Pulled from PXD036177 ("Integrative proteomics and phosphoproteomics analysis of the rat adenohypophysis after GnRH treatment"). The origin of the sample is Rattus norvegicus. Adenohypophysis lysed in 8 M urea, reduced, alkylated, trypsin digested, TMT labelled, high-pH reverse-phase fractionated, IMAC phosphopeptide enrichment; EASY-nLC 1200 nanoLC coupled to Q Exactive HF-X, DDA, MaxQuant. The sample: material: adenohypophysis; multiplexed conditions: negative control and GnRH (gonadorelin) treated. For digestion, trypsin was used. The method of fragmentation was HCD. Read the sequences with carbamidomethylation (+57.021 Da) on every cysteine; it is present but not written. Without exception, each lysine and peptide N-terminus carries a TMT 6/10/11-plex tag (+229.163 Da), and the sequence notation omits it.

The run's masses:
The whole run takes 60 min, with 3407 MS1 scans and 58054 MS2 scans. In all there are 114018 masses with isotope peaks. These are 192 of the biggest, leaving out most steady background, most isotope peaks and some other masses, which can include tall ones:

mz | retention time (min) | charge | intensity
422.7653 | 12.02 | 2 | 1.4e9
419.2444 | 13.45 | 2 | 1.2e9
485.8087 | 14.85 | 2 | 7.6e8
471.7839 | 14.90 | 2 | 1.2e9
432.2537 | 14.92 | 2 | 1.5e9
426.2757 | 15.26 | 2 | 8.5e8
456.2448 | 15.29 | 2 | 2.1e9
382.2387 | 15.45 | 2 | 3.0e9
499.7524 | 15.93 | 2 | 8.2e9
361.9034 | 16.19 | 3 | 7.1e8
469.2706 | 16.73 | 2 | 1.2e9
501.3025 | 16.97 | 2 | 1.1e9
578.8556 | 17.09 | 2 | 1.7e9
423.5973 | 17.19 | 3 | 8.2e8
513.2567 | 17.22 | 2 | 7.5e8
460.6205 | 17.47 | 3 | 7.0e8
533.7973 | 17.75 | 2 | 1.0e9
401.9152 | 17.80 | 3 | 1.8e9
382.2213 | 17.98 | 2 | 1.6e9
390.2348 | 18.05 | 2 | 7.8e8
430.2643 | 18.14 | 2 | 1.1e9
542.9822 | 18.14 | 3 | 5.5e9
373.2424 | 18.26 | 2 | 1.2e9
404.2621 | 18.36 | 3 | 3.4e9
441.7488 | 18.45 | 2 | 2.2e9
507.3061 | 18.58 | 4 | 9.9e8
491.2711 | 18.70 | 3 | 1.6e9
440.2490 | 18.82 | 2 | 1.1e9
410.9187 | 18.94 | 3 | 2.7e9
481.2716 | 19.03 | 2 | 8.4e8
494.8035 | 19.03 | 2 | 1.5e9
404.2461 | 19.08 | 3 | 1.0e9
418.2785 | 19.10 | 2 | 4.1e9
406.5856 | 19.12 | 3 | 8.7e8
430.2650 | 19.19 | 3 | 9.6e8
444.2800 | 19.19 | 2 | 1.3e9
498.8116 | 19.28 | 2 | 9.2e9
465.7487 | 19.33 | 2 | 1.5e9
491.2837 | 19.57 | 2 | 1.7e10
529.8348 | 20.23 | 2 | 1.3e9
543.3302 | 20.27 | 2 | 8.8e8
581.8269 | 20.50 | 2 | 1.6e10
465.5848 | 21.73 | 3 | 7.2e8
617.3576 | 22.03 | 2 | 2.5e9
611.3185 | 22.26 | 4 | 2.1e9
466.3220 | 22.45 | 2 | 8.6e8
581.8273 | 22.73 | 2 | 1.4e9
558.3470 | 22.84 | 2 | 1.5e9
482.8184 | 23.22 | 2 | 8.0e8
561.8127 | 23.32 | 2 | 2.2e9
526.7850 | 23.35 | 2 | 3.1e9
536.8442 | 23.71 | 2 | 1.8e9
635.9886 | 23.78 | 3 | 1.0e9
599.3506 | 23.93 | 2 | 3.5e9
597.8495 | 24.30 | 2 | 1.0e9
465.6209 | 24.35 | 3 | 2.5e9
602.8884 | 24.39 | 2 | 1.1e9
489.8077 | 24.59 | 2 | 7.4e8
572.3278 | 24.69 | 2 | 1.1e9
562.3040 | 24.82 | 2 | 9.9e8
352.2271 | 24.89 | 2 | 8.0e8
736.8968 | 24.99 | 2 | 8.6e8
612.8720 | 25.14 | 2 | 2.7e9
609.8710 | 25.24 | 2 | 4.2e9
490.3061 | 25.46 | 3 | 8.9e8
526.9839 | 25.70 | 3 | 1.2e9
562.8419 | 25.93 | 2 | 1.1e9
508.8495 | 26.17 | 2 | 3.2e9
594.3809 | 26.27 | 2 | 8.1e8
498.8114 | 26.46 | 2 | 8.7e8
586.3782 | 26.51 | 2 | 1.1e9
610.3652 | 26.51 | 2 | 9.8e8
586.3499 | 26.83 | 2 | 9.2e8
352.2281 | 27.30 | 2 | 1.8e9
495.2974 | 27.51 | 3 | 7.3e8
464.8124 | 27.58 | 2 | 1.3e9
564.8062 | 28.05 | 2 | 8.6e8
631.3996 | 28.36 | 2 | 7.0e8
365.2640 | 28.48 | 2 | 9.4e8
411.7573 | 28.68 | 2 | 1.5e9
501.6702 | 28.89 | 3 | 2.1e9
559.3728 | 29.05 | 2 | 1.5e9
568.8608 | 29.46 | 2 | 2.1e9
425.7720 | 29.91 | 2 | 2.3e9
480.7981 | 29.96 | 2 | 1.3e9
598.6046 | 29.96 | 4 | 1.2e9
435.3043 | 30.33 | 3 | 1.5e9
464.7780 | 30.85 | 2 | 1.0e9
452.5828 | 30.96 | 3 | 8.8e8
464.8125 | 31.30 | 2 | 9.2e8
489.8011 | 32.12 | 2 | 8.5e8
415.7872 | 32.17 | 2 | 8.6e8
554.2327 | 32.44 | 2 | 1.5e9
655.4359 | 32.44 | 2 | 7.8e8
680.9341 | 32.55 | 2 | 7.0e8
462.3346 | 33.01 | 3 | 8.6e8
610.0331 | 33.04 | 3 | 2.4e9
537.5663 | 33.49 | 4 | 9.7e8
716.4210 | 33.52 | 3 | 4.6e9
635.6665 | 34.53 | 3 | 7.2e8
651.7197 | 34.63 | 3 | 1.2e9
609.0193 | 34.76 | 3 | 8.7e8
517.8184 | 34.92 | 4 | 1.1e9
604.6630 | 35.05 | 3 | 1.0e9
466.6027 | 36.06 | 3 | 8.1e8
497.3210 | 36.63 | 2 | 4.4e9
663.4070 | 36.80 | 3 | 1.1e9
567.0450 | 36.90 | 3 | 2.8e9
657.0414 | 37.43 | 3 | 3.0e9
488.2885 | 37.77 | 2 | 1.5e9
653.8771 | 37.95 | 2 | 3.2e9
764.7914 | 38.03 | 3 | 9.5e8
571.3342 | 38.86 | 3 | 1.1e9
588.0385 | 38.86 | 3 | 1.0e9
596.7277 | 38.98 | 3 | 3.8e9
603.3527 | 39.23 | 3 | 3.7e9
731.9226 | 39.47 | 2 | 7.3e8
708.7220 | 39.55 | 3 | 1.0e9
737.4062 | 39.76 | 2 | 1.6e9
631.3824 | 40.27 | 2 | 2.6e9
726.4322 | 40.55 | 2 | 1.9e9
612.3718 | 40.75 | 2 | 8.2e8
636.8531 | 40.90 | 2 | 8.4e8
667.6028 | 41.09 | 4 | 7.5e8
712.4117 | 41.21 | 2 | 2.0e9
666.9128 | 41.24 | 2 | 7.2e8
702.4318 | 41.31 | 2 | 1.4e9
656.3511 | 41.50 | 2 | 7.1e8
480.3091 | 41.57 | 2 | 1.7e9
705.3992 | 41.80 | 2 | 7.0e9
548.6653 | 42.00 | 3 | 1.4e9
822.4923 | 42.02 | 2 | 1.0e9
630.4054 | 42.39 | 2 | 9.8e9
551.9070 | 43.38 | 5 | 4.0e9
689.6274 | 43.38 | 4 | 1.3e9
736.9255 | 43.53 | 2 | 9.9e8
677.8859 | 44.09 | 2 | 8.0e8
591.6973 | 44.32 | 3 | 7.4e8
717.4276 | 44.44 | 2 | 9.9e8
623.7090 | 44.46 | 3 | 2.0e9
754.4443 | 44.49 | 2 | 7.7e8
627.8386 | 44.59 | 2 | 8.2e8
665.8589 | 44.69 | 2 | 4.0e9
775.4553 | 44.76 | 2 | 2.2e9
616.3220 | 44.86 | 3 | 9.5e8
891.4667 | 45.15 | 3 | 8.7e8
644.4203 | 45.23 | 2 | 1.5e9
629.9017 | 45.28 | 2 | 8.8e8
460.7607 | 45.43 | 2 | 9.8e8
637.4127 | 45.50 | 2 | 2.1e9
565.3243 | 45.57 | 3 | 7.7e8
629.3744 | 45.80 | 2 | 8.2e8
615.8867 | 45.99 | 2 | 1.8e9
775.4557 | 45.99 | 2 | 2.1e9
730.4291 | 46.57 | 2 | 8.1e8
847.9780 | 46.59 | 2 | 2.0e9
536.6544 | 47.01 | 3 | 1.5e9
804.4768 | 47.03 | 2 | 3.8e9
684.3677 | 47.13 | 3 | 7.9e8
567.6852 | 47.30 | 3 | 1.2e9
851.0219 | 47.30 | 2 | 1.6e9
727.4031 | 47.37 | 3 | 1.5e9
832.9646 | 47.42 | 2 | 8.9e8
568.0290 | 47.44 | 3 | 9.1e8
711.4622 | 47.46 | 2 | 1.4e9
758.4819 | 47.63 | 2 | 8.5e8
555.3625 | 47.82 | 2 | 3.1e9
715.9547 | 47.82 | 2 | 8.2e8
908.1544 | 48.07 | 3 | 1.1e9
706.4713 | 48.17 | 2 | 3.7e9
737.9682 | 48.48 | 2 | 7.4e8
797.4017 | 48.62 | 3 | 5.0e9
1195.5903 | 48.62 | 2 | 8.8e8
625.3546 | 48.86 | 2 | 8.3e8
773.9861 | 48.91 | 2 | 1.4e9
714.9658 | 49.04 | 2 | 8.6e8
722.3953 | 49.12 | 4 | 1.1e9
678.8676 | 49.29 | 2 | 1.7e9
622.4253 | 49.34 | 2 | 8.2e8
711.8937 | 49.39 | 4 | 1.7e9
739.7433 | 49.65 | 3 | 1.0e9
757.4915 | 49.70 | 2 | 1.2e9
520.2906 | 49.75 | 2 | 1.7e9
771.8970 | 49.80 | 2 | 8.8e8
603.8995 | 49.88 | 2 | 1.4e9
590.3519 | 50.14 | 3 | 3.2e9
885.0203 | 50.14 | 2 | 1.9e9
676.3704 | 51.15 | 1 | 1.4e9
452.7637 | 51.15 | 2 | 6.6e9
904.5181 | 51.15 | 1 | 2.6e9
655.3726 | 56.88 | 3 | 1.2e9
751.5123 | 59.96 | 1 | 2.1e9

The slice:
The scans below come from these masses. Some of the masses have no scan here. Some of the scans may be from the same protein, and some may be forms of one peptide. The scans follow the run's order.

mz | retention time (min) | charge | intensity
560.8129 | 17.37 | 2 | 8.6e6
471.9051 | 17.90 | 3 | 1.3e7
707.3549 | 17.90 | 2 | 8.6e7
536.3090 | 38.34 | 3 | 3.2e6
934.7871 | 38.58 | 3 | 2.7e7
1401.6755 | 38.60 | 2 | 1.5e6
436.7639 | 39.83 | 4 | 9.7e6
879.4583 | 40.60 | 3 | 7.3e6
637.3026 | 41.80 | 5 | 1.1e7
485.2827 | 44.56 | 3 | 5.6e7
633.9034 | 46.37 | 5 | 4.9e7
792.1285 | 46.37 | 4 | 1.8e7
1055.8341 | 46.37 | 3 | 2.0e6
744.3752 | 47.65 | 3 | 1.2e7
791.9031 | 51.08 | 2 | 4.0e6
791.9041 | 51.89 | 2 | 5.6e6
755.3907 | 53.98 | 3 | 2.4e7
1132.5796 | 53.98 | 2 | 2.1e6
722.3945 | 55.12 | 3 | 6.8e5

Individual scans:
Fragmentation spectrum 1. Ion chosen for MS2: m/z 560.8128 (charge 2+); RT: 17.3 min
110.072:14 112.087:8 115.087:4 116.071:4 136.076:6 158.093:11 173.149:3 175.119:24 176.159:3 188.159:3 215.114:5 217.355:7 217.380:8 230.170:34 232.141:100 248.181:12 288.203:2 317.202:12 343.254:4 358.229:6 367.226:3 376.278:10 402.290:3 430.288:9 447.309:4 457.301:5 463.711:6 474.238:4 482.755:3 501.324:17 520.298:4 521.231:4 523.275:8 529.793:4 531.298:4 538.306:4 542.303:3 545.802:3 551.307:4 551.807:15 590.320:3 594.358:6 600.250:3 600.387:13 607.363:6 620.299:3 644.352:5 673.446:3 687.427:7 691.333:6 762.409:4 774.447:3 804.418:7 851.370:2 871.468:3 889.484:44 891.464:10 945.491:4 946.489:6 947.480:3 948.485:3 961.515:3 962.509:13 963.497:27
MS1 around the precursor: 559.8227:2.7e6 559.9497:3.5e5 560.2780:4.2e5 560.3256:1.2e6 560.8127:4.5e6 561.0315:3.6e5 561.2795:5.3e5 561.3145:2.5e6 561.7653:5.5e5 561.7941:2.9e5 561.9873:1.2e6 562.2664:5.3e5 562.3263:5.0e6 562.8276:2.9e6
Assignments: Imm-R-17 (112.09); y1-17 (158.09); y1 (175.12); y2-17 (215.11); tag ion (230.17); y2 (232.14); b1 (317.20); a2 (402.29); b2 (430.29); b3 (501.32); y5 (521.23); precursor-18^2 (551.81); b4 (600.39); y6 (620.30); b5 (687.43); y7 (691.33); b6 (774.45); y8 (804.42); b7-18 (871.47); b7 (889.48); b8 (946.49)
Peptide: SIAVSSDGR, probability 0.99
Protein: DDB1- and CUL4-associated factor 11 (Dcaf11, Q5M9G8)

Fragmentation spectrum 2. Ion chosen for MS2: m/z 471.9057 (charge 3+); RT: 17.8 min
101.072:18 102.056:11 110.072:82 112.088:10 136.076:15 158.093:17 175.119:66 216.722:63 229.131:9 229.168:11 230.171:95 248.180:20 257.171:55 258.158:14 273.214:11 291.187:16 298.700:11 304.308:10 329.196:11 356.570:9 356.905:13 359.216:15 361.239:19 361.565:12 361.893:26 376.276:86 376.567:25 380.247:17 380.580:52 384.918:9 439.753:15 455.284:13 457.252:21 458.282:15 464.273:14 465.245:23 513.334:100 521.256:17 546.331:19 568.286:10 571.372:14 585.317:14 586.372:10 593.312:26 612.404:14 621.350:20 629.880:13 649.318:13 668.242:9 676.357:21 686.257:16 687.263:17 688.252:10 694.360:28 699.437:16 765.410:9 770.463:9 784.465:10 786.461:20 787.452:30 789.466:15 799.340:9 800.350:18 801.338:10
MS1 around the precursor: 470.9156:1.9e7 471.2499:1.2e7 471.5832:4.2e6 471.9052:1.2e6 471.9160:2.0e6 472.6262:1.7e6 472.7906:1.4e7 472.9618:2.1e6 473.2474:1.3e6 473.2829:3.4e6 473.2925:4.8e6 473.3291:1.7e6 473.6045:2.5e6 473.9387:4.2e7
Assignments: Imm-Q (101.07); Imm-E (102.06); Imm-R-17 (112.09); y1-17 (158.09); y1 (175.12); tag ion (230.17); y2-64 (258.16); y3-64 (329.20); y4-64 (457.25); b2 (464.27); y4 (521.26); y5-64 (585.32); b3 (593.31); y5 (649.32); b4-18 (676.36); b4 (694.36); b5 (765.41)
Peptide: FSETAQQAM[Oxidation]R, probability 0.90
Protein: Lysosomal alpha-glucosidase (Gaa, Q6P7A9)

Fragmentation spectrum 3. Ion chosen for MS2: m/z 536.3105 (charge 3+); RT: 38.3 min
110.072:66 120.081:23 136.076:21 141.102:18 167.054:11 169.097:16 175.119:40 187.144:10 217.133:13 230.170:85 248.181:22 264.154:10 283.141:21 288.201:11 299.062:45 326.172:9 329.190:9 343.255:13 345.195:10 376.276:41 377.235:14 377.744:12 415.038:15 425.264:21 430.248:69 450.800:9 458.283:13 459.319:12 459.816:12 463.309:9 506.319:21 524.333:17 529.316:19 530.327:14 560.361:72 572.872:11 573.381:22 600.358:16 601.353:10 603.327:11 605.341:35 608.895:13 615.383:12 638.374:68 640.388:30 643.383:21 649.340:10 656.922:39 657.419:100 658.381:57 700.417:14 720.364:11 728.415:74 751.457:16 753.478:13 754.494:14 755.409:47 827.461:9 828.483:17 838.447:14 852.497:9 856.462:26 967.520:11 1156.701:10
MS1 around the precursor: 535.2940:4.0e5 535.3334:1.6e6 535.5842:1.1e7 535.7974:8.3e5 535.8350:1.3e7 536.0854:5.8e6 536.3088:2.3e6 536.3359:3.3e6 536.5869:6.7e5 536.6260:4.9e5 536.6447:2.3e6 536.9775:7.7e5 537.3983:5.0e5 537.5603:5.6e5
Assignments: Imm-H (110.07); y1 (175.12); tag ion (230.17); y2 (288.20); internal PLD (326.17); y3 (425.26); b2 (430.25); y4-18 (506.32); y4 (524.33); y5 (638.37); b4 (640.39); y6 (751.46); b5 (755.41); b6-18 (838.45); y7 (852.50); b6 (856.46); y8 (967.52)
Peptide: EAPLDTINVHLR, probability 0.99
Protein: Lysosomal alpha-glucosidase (Gaa, Q6P7A9)

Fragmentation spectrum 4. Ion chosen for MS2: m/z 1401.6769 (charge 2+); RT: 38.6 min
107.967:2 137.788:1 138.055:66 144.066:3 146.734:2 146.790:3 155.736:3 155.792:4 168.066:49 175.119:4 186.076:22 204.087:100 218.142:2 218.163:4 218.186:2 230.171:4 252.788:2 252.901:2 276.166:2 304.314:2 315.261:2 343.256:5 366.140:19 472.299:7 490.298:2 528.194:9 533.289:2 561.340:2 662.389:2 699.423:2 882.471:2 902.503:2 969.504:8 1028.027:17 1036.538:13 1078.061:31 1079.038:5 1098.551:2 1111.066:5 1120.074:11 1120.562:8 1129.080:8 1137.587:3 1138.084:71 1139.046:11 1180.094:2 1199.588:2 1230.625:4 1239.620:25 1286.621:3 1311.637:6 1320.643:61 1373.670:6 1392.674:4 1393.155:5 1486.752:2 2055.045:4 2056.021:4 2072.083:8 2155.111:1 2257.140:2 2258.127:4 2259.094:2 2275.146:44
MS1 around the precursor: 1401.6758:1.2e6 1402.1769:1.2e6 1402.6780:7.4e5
Assignments: ox HexNAc fragment (138.06); ox HexNAc fragment (144.07); ox HexNAc-2H2O (168.07); y1 (175.12); ox HexNAc-H2O (186.08); ox HexNAc (204.09); tag ion (230.17); y2 (276.17); a1 (315.26); b1 (343.26); ox HexHexNAc (366.14); b2 (472.30); y4 (490.30); ox Hex2HexNAc (528.19); y5 (561.34); y6 (662.39); b4 (699.42); y8 (882.47); y9 (969.50); Y0^2 (1036.54); y10 (1098.55); Y1^2 (1138.08); y11 (1199.59); b10-17 (1230.63); Y2^2 (1239.62); y12 (1286.62); Y3^2 (1320.64); y13 (1373.67); b11-18 (1392.67); y14 (1486.75); Y0 (2072.08); Y1 (2275.15)
Peptide: LEN[Glycan:HexNAc2Hex2]LSSTESGYTATLTR, probability 0.90
Protein: Lysosomal alpha-glucosidase (Gaa, Q6P7A9)

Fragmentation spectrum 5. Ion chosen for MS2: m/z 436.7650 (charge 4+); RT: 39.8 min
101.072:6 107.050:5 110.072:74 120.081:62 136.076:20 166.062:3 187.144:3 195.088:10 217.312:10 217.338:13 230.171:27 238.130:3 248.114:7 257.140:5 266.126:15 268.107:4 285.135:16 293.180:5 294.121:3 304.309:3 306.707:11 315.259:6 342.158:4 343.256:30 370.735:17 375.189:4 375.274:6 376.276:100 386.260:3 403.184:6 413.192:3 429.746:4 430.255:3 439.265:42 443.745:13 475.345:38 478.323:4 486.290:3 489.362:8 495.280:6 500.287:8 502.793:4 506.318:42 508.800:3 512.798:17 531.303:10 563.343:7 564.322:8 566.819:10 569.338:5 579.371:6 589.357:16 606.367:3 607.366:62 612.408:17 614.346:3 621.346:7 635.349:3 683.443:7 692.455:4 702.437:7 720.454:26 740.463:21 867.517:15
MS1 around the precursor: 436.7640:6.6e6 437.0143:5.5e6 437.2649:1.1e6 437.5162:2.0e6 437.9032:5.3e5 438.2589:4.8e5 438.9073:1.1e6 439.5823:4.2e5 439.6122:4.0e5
Assignments: Imm-H (110.07); Imm-F (120.08); Imm-Y (136.08); internal HG (195.09); tag ion (230.17); internal FH-28 (257.14); internal HGA (266.13); internal FH (285.14); y6^3 (293.18); y3^2 (306.71); a1 (315.26); internal FHG (342.16); b1 (343.26); y5^2 (370.74); y1 (376.28); internal HGAH (403.18); internal FHGA (413.19); y6^2 (439.27); y2 (475.35); a2 (478.32); b6^2 (502.79); b2 (506.32); y7^2 (512.80); b7^2 (531.30); b8^2 (566.82); y8^2 (569.34); a3 (579.37); b3-18 (589.36); b3 (607.37); y3 (612.41); b9^2 (635.35); y4 (683.44); a4 (692.46); b4-18 (702.44); b4 (720.45); y5 (740.46); b5 (867.52)
Peptide: LYTLFHGAHVK, probability 0.99
Protein: Lysosomal alpha-glucosidase (Gaa, Q6P7A9)

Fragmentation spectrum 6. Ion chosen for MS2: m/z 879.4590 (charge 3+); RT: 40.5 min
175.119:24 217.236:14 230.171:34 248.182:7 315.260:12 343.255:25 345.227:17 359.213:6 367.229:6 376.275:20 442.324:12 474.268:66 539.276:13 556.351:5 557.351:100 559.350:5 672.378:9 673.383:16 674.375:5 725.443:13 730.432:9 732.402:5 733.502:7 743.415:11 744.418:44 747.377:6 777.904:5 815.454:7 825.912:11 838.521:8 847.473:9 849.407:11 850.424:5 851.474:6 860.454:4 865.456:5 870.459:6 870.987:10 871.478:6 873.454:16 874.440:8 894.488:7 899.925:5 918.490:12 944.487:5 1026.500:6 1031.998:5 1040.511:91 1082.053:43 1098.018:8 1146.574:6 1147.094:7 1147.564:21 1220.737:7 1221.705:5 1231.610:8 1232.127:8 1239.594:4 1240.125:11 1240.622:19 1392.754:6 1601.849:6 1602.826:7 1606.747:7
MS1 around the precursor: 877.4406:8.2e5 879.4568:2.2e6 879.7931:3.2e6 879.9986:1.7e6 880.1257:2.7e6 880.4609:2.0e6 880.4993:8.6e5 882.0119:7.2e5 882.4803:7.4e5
Assignments: y1 (175.12); tag ion (230.17); a1 (315.26); b1 (343.26); y3 (345.23); b2 (442.32); y4 (474.27); b3 (557.35); b5 (725.44); b6 (838.52); y7 (849.41); precursor-18^3 (873.45); b16^2 (894.49); y17^2 (899.93); y20-17^2 (1032.00); y20^2 (1040.51); b19^2 (1082.05); y21^2 (1098.02); b20^2 (1146.57); y22^2 (1147.56)
Peptide: IVDPAISSSGPAGSYRPYDEGLR, probability 0.90
Protein: Lysosomal alpha-glucosidase (Gaa, Q6P7A9)

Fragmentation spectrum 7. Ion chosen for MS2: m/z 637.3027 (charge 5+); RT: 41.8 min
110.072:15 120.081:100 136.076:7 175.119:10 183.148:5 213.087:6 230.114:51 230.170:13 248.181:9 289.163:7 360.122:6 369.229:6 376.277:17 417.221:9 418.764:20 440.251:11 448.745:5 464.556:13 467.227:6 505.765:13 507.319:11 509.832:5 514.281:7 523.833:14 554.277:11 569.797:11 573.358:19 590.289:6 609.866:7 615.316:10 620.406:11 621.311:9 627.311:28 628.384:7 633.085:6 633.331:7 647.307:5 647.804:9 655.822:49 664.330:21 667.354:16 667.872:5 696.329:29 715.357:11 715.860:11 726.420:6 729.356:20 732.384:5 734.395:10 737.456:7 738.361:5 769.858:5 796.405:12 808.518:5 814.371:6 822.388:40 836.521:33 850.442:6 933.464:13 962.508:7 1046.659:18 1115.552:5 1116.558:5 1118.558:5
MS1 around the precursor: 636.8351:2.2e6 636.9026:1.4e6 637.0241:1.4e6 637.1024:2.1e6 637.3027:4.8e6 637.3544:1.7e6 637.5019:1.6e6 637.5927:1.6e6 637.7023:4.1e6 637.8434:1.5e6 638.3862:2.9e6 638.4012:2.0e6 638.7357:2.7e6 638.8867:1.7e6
Assignments: Imm-H (110.07); Imm-F (120.08); y1 (175.12); internal PD (213.09); tag ion (230.17); y3 (289.16); internal PDM[Oxidation] (360.12); y4 (417.22); b5^2 (448.75); y12^3 (464.56); b6^2 (505.77); y5 (554.28); b7^2 (569.80); y10^2 (590.29); b8^2 (627.31); b9-17^2 (647.31); y11^2 (647.80); b9^2 (655.82); y12-64^2 (664.33); y12^2 (696.33); b10^2 (729.36); b4-17 (732.38); y13^2 (769.86); y7 (796.41); b12^2 (822.39); y8 (933.46)
Peptide: RDFTFNQDGFADFPDM[Oxidation]VHELHQGGR isolated at M+1, probability 0.98
Protein: Lysosomal alpha-glucosidase (Gaa, Q6P7A9)

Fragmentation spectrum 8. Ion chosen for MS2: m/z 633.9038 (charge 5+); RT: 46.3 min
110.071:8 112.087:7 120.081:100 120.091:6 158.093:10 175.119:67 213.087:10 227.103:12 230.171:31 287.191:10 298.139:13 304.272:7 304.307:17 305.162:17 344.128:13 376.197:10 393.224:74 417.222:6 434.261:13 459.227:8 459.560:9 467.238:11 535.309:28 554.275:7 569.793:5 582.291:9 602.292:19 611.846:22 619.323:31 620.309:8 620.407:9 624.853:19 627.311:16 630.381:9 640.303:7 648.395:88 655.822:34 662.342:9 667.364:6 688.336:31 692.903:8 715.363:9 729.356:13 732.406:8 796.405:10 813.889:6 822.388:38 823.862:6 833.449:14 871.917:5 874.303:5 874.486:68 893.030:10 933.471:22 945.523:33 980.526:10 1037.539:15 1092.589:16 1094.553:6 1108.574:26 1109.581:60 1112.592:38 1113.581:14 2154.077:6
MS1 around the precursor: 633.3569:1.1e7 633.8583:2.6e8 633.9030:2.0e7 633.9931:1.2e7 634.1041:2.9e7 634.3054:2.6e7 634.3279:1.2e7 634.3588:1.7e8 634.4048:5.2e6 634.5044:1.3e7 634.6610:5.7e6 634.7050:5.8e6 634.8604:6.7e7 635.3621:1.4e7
Assignments: Imm-H (110.07); Imm-R-17 (112.09); Imm-F (120.08); y1-17 (158.09); y1 (175.12); tag ion (230.17); internal PDM (344.13); y4 (417.22); y12^3 (459.23); y12^3 M+1 (459.56); y8^2 (467.24); y5 (554.28); b7^2 (569.79); y10^2 (582.29); b8^2 (627.31); b9^2 (655.82); y6 (667.36); y12^2 (688.34); b10^2 (729.36); y7 (796.41); b12^2 (822.39); y8 (933.47)
Peptide: RDFTFNQDGFADFPDMVHELHQGGR, probability 0.99
Protein: Lysosomal alpha-glucosidase (Gaa, Q6P7A9)
Likely interfering peptide: GFTIPEAFR (2+), giving y3 (393.22); b2 (434.26); b3 (535.31); y5 (619.32); b4 (648.40); y6 (732.41); y7 (833.45); b6 (874.49); b7 (945.52); y8 (980.53); b8 (1092.59)

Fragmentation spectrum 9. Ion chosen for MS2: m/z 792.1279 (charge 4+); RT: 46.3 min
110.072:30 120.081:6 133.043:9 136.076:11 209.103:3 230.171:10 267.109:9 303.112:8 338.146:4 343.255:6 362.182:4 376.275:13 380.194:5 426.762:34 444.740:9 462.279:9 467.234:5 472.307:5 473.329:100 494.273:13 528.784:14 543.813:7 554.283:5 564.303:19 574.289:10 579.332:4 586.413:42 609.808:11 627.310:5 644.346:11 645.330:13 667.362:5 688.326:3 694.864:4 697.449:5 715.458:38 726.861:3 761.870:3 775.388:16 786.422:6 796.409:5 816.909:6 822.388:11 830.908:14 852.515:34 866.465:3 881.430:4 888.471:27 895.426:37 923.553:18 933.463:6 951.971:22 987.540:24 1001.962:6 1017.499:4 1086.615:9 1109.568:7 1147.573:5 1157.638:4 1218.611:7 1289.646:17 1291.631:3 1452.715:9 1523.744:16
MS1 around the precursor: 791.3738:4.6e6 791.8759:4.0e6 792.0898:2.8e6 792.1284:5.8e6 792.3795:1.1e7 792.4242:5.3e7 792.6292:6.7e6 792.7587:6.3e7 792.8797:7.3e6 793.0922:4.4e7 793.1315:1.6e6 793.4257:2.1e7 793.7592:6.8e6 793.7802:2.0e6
The same neutral mass as scan 8, in a different charge state and at about the same time. Recurring here: scan 8's b8^2, b12^2, y5, y6, y7, y8, y8^2 and y12^2.
Assignments: Imm-H (110.07); Imm-F (120.08); tag ion (230.17); y8^2 (467.23); y5 (554.28); b8^2 (627.31); y6 (667.36); y12^2 (688.33); y13^2 (761.87); y7 (796.41); b12^2 (822.39); y8 (933.46); b15^2 (1001.96)
Peptide: RDFTFNQDGFADFPDMVHELHQGGR, probability 0.90
Protein: Lysosomal alpha-glucosidase (Gaa, Q6P7A9)
Likely interfering peptide: IEGDMIVCAAYAHELPK (3+), giving y1 (376.28); y2 (473.33); y3 (586.41); b4 (644.35); y4 (715.46); b5 (775.39); y5 (852.52); b6 (888.47); y6 (923.55); b7 (987.54); y7 (1086.62); b8 (1147.57); b9 (1218.61); b10 (1289.65); b11 (1452.72); b12 (1523.74)

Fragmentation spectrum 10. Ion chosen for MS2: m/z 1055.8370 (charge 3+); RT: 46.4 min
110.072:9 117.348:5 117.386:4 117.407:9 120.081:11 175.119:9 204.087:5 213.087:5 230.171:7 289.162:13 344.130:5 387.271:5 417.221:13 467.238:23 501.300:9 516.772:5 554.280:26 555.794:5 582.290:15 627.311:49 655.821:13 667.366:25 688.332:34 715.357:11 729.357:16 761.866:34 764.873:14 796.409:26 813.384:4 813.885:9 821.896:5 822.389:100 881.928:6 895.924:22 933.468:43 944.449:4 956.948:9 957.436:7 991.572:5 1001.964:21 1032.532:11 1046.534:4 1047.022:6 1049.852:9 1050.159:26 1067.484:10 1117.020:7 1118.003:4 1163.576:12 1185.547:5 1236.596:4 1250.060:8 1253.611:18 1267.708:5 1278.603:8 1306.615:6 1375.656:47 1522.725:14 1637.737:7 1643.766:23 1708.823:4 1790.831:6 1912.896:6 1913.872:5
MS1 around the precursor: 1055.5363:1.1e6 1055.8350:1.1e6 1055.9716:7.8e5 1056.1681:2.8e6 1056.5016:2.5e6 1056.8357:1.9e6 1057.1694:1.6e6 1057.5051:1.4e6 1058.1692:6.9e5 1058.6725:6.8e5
The same neutral mass as scan 8, at another charge and at about the same time. The peaks in common include scan 8's y4, y5, y6, y7, y8, y8^2, y10^2 and y12^2.
Assignments: Imm-H (110.07); Imm-F (120.08); y1 (175.12); internal PD (213.09); tag ion (230.17); y3 (289.16); internal PDM (344.13); y4 (417.22); y8^2 (467.24); b2 (501.30); y9^2 (516.77); y5 (554.28); y10^2 (582.29); b8^2 (627.31); b9^2 (655.82); y6 (667.37); y12^2 (688.33); b10^2 (729.36); y13^2 (761.87); b11^2 (764.87); y7 (796.41); b12-18^2 (813.38); b12^2 (822.39); b13^2 (895.92); y8 (933.47); b14^2 (944.45); y17^2 (956.95); b15^2 (1001.96); y9 (1032.53); precursor-17^3 (1050.16); b16^2 (1067.48); b17^2 (1117.02); y10 (1163.58); b18^2 (1185.55); b8-17 (1236.60); b19^2 (1250.06); b8 (1253.61); y11 (1278.60); b20^2 (1306.62); y12 (1375.66); y13 (1522.73); b12 (1643.77); b13 (1790.83); y17 (1912.90)
Peptide: RDFTFNQDGFADFPDMVHELHQGGR, probability 0.99
Protein: Lysosomal alpha-glucosidase (Gaa, Q6P7A9)

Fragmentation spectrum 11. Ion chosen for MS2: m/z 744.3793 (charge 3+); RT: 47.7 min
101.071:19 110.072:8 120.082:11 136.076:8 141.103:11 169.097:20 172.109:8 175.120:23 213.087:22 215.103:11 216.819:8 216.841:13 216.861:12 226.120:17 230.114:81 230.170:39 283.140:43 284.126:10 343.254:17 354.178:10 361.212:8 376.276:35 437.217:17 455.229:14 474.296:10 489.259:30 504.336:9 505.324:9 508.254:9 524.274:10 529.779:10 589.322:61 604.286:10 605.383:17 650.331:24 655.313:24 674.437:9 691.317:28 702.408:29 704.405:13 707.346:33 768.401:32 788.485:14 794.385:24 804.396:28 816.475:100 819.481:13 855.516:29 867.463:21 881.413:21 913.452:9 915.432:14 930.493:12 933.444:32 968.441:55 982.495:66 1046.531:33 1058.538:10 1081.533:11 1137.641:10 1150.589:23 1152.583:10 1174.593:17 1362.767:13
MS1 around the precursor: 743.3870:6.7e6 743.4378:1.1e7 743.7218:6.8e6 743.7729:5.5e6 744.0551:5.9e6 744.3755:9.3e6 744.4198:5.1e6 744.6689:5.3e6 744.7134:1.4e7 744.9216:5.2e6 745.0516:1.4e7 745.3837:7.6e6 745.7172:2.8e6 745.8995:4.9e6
Assignments: Imm-Y (136.08); y1 (175.12); internal GPA (226.12); tag ion (230.17); internal GPAG (283.14); internal DPA (284.13); y7^2 (354.18); b2 (524.27); y6 (650.33); b3 (655.31); y7 (707.35); b4 (768.40); y8 (794.39); b5 (867.46); y9 (881.41); y10 (968.44); b6 (982.50); y11 (1081.53); b8 (1150.59); y12 (1152.58)
Peptide: YMMIVDPAISSSGPAGSYR, probability 0.90
Protein: Lysosomal alpha-glucosidase (Gaa, Q6P7A9)

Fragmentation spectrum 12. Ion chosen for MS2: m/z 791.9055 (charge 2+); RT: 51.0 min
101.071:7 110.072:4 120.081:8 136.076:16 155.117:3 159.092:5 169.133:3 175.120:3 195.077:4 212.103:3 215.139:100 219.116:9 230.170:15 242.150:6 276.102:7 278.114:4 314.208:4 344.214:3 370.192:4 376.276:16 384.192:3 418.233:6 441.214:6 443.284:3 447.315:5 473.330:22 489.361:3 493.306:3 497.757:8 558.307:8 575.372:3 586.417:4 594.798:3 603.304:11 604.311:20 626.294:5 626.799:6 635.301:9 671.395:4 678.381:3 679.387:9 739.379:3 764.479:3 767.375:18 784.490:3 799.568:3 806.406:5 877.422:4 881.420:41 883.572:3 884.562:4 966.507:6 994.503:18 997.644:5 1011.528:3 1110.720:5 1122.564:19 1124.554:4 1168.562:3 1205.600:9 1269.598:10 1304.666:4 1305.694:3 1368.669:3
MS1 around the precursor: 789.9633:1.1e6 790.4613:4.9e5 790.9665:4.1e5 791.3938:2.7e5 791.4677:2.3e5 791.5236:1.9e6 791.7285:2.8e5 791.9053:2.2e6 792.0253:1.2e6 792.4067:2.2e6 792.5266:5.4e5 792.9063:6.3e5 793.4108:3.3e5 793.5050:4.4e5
Assignments: Imm-Q (101.07); Imm-Y (136.08); Imm-W (159.09); y2 (215.14); tag ion (230.17); internal LQ (242.15); internal QM[Oxidation] (276.10); internal YN (278.11); y3 (314.21); b2 (418.23); b3 (604.31); a4 (739.38); b4 (767.38); b5 (881.42); a6 (966.51); b6 (994.50); b7 (1122.56); b8-64 (1205.60); b8 (1269.60); b9-64 (1304.67); b9 (1368.67)
Peptide: GMWYNLQM[Oxidation]VPV, probability 0.99
Protein: Lysosomal alpha-glucosidase (Gaa, Q6P7A9)

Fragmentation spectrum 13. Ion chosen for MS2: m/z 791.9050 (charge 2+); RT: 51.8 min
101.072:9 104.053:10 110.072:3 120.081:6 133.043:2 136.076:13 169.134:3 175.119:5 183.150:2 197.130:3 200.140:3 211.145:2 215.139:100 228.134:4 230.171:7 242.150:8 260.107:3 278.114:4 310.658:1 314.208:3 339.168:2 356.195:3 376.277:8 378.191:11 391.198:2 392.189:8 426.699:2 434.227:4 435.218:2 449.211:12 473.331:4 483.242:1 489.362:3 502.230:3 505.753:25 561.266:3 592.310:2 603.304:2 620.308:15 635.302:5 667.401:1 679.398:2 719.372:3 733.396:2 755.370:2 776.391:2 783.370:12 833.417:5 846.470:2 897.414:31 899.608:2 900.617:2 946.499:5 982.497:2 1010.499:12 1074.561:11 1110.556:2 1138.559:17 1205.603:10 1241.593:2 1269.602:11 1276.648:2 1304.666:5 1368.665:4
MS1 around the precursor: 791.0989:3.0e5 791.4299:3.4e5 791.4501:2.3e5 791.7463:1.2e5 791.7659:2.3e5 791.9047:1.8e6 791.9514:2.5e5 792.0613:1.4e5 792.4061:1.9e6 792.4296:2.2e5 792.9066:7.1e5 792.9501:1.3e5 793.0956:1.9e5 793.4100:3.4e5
The same precursor as scan 12. A modification may sit on another residue here, which would move the fragments between the two sites. Recurring here: that scan's b8, b9, y2 and y3.
Assignments: Imm-Q (101.07); Imm-M (104.05); Imm-Y (136.08); y2-18 (197.13); internal NL-28 (200.14); y2 (215.14); internal NL (228.13); tag ion (230.17); internal LQ (242.15); internal QM (260.11); internal YN (278.11); y3 (314.21); internal NLQ (356.20); internal YNL (391.20); b2 (434.23); a3 (592.31); b3 (620.31); b4-64 (719.37); b4 (783.37); b5-64 (833.42); b5 (897.41); b6-64 (946.50); a6 (982.50); b6 (1010.50); b7-64 (1074.56); a7 (1110.56); b7 (1138.56); b8-64 (1205.60); b8 (1269.60); b9-64 (1304.67); b9 (1368.67)
Peptide: GM[Oxidation]WYNLQMVPV, probability 0.98
Protein: Lysosomal alpha-glucosidase (Gaa, Q6P7A9)

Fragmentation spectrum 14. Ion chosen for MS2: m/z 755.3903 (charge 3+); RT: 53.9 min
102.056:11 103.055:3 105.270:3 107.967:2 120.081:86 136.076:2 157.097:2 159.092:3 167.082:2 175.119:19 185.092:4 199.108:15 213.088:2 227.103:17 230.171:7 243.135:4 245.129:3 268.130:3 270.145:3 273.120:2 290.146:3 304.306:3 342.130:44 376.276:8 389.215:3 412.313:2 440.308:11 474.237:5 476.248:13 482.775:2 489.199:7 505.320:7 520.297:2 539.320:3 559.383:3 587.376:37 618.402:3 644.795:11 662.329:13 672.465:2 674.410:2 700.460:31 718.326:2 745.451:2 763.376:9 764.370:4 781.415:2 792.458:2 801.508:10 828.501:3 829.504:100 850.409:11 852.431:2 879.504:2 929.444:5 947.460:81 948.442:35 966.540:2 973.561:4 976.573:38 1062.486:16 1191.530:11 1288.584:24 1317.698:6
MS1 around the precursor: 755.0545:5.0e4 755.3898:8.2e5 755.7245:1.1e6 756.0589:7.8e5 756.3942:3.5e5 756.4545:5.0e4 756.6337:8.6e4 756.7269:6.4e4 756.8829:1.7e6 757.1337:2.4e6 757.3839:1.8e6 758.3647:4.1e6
Assignments: Imm-E (102.06); Imm-F (120.08); internal PS-28 (157.10); Imm-W (159.09); internal PS-18 (167.08); y1 (175.12); internal PS (185.09); internal PE-28 (199.11); internal DP (213.09); internal PE (227.10); tag ion (230.17); internal LE (243.14); internal FP (245.13); y2-17 (273.12); y2 (290.15); internal PED (342.13); y3 (389.22); a2 (412.31); b2 (440.31); y8^2 (474.24); y4 (476.25); internal FPED (489.20); a3 (559.38); b3 (587.38); y11^2 (644.80); y5 (662.33); a4 (672.47); b4 (700.46); y12^2 (718.33); y6 (763.38); a5 (801.51); b5 (829.50); y7 (850.41); y8-18 (929.44); y8 (947.46); b6 (976.57); y9 (1062.49); y10 (1191.53); y11 (1288.58); b9 (1317.70)
Peptide: PLFLEFPEDPSTWSVDR, probability 0.99
Protein: Lysosomal alpha-glucosidase (Gaa, Q6P7A9)

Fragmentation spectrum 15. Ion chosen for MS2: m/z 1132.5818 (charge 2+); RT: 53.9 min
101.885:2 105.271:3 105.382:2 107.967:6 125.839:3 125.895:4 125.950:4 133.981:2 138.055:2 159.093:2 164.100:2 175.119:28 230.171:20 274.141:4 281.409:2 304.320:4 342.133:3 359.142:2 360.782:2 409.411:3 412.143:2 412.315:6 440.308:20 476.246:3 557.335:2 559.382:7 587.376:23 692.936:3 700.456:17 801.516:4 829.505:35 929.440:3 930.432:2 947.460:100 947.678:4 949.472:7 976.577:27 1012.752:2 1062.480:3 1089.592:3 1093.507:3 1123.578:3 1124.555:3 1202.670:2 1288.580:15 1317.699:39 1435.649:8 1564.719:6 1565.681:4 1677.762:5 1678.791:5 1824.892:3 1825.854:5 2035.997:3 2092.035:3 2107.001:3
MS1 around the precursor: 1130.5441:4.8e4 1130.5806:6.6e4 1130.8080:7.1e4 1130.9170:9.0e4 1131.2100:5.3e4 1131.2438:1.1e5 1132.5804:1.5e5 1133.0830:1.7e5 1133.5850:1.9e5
Same neutral mass as scan 14, at another charge and at about the same time. Shared peaks include that scan's b5, b6, b9, y1, y4, y8, y9 and y11.
Assignments: Imm-W (159.09); y1 (175.12); tag ion (230.17); a2 (412.32); b2 (440.31); y4 (476.25); a3 (559.38); b3 (587.38); b4 (700.46); b5 (829.51); y8-18 (929.44); y8-17 (930.43); y8 (947.46); b6 (976.58); y9 (1062.48); precursor-18^2 (1123.58); b8 (1202.67); y11 (1288.58); b9 (1317.70); y12 (1435.65); y14 (1677.76)
Peptide: PLFLEFPEDPSTWSVDR, probability 0.99
Protein: Lysosomal alpha-glucosidase (Gaa, Q6P7A9)

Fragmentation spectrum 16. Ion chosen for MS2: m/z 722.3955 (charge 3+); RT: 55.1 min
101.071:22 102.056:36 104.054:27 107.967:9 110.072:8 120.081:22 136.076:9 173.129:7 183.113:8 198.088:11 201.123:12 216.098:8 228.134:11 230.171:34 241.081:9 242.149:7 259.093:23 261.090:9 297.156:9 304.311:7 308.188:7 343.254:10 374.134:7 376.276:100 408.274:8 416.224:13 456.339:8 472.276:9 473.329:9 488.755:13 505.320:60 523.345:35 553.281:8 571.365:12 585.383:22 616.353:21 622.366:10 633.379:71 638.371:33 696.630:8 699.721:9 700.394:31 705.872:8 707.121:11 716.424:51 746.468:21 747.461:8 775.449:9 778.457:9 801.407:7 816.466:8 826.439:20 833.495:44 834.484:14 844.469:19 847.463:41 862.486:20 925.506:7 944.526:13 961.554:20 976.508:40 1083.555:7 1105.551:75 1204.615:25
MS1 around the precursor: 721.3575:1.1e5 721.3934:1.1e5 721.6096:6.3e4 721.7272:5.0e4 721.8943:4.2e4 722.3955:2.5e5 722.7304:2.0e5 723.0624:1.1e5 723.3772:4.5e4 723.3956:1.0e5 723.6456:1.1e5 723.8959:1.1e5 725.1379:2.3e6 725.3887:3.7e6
Assignments: Imm-Q (101.07); Imm-E (102.06); Imm-M (104.05); internal SL-28 (173.13); internal SL-18 (183.11); internal QS-18 (198.09); internal SL (201.12); internal QS (216.10); internal VQ (228.13); tag ion (230.17); internal EE-18 (241.08); internal LQ (242.15); internal EE (259.09); internal EM (261.09); y3-18^2 (308.19); b1 (343.25); y1 (376.28); b2 (456.34); y6-18^2 (472.28); y2 (505.32); b3 (585.38); y3-17 (616.35); y3 (633.38); b4 (716.42); y4 (746.47); y5-17 (816.47); y5 (833.50); b5 (847.46); y6-17 (944.53); y6 (961.55); b6 (976.51); b7 (1105.55); b8 (1204.62)
Peptide: LLEMMEEVQSLQEK, probability 0.99
Protein: Myotubularin-related protein 12 (Mtmr12, Q5FVM6)

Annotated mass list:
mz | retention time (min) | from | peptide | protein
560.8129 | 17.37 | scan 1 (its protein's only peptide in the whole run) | SIAVSSDGR | Dcaf11 (rests on one peptide)
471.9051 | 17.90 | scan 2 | FSETAQQAM[Oxidation]R | Gaa
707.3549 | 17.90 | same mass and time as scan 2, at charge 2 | FSETAQQAM[Oxidation]R | Gaa
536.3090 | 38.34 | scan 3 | EAPLDTINVHLR | Gaa
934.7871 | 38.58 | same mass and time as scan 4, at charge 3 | LEN[Glycan:HexNAc2Hex2]LSSTESGYTATLTR | Gaa
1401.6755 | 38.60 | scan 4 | LEN[Glycan:HexNAc2Hex2]LSSTESGYTATLTR | Gaa
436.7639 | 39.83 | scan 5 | LYTLFHGAHVK | Gaa
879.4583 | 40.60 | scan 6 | IVDPAISSSGPAGSYRPYDEGLR | Gaa
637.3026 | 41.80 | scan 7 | RDFTFNQDGFADFPDM[Oxidation]VHELHQGGR isolated at M+1 | Gaa
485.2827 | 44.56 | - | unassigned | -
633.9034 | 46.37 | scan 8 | RDFTFNQDGFADFPDMVHELHQGGR | Gaa
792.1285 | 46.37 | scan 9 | RDFTFNQDGFADFPDMVHELHQGGR | Gaa
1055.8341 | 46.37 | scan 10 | RDFTFNQDGFADFPDMVHELHQGGR | Gaa
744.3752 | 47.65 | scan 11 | YMMIVDPAISSSGPAGSYR | Gaa
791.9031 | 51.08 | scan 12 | GMWYNLQM[Oxidation]VPV | Gaa
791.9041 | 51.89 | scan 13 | GM[Oxidation]WYNLQMVPV | Gaa
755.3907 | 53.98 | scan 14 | PLFLEFPEDPSTWSVDR | Gaa
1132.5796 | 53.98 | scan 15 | PLFLEFPEDPSTWSVDR | Gaa
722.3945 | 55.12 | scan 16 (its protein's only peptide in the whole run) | LLEMMEEVQSLQEK | Mtmr12 (rests on one peptide)

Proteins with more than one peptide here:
- Scans 2, 3, 4, 5, 6, 7, 8, 9, 10, 11, 12, 13, 14 and 15: 9 peptides of Lysosomal alpha-glucosidase (Gaa, Q6P7A9). These scans cover residues 138-154, 412-436, 438-463, 687-696, 709-719, 726-742, 770-780 and 809-820 of its 953 residues.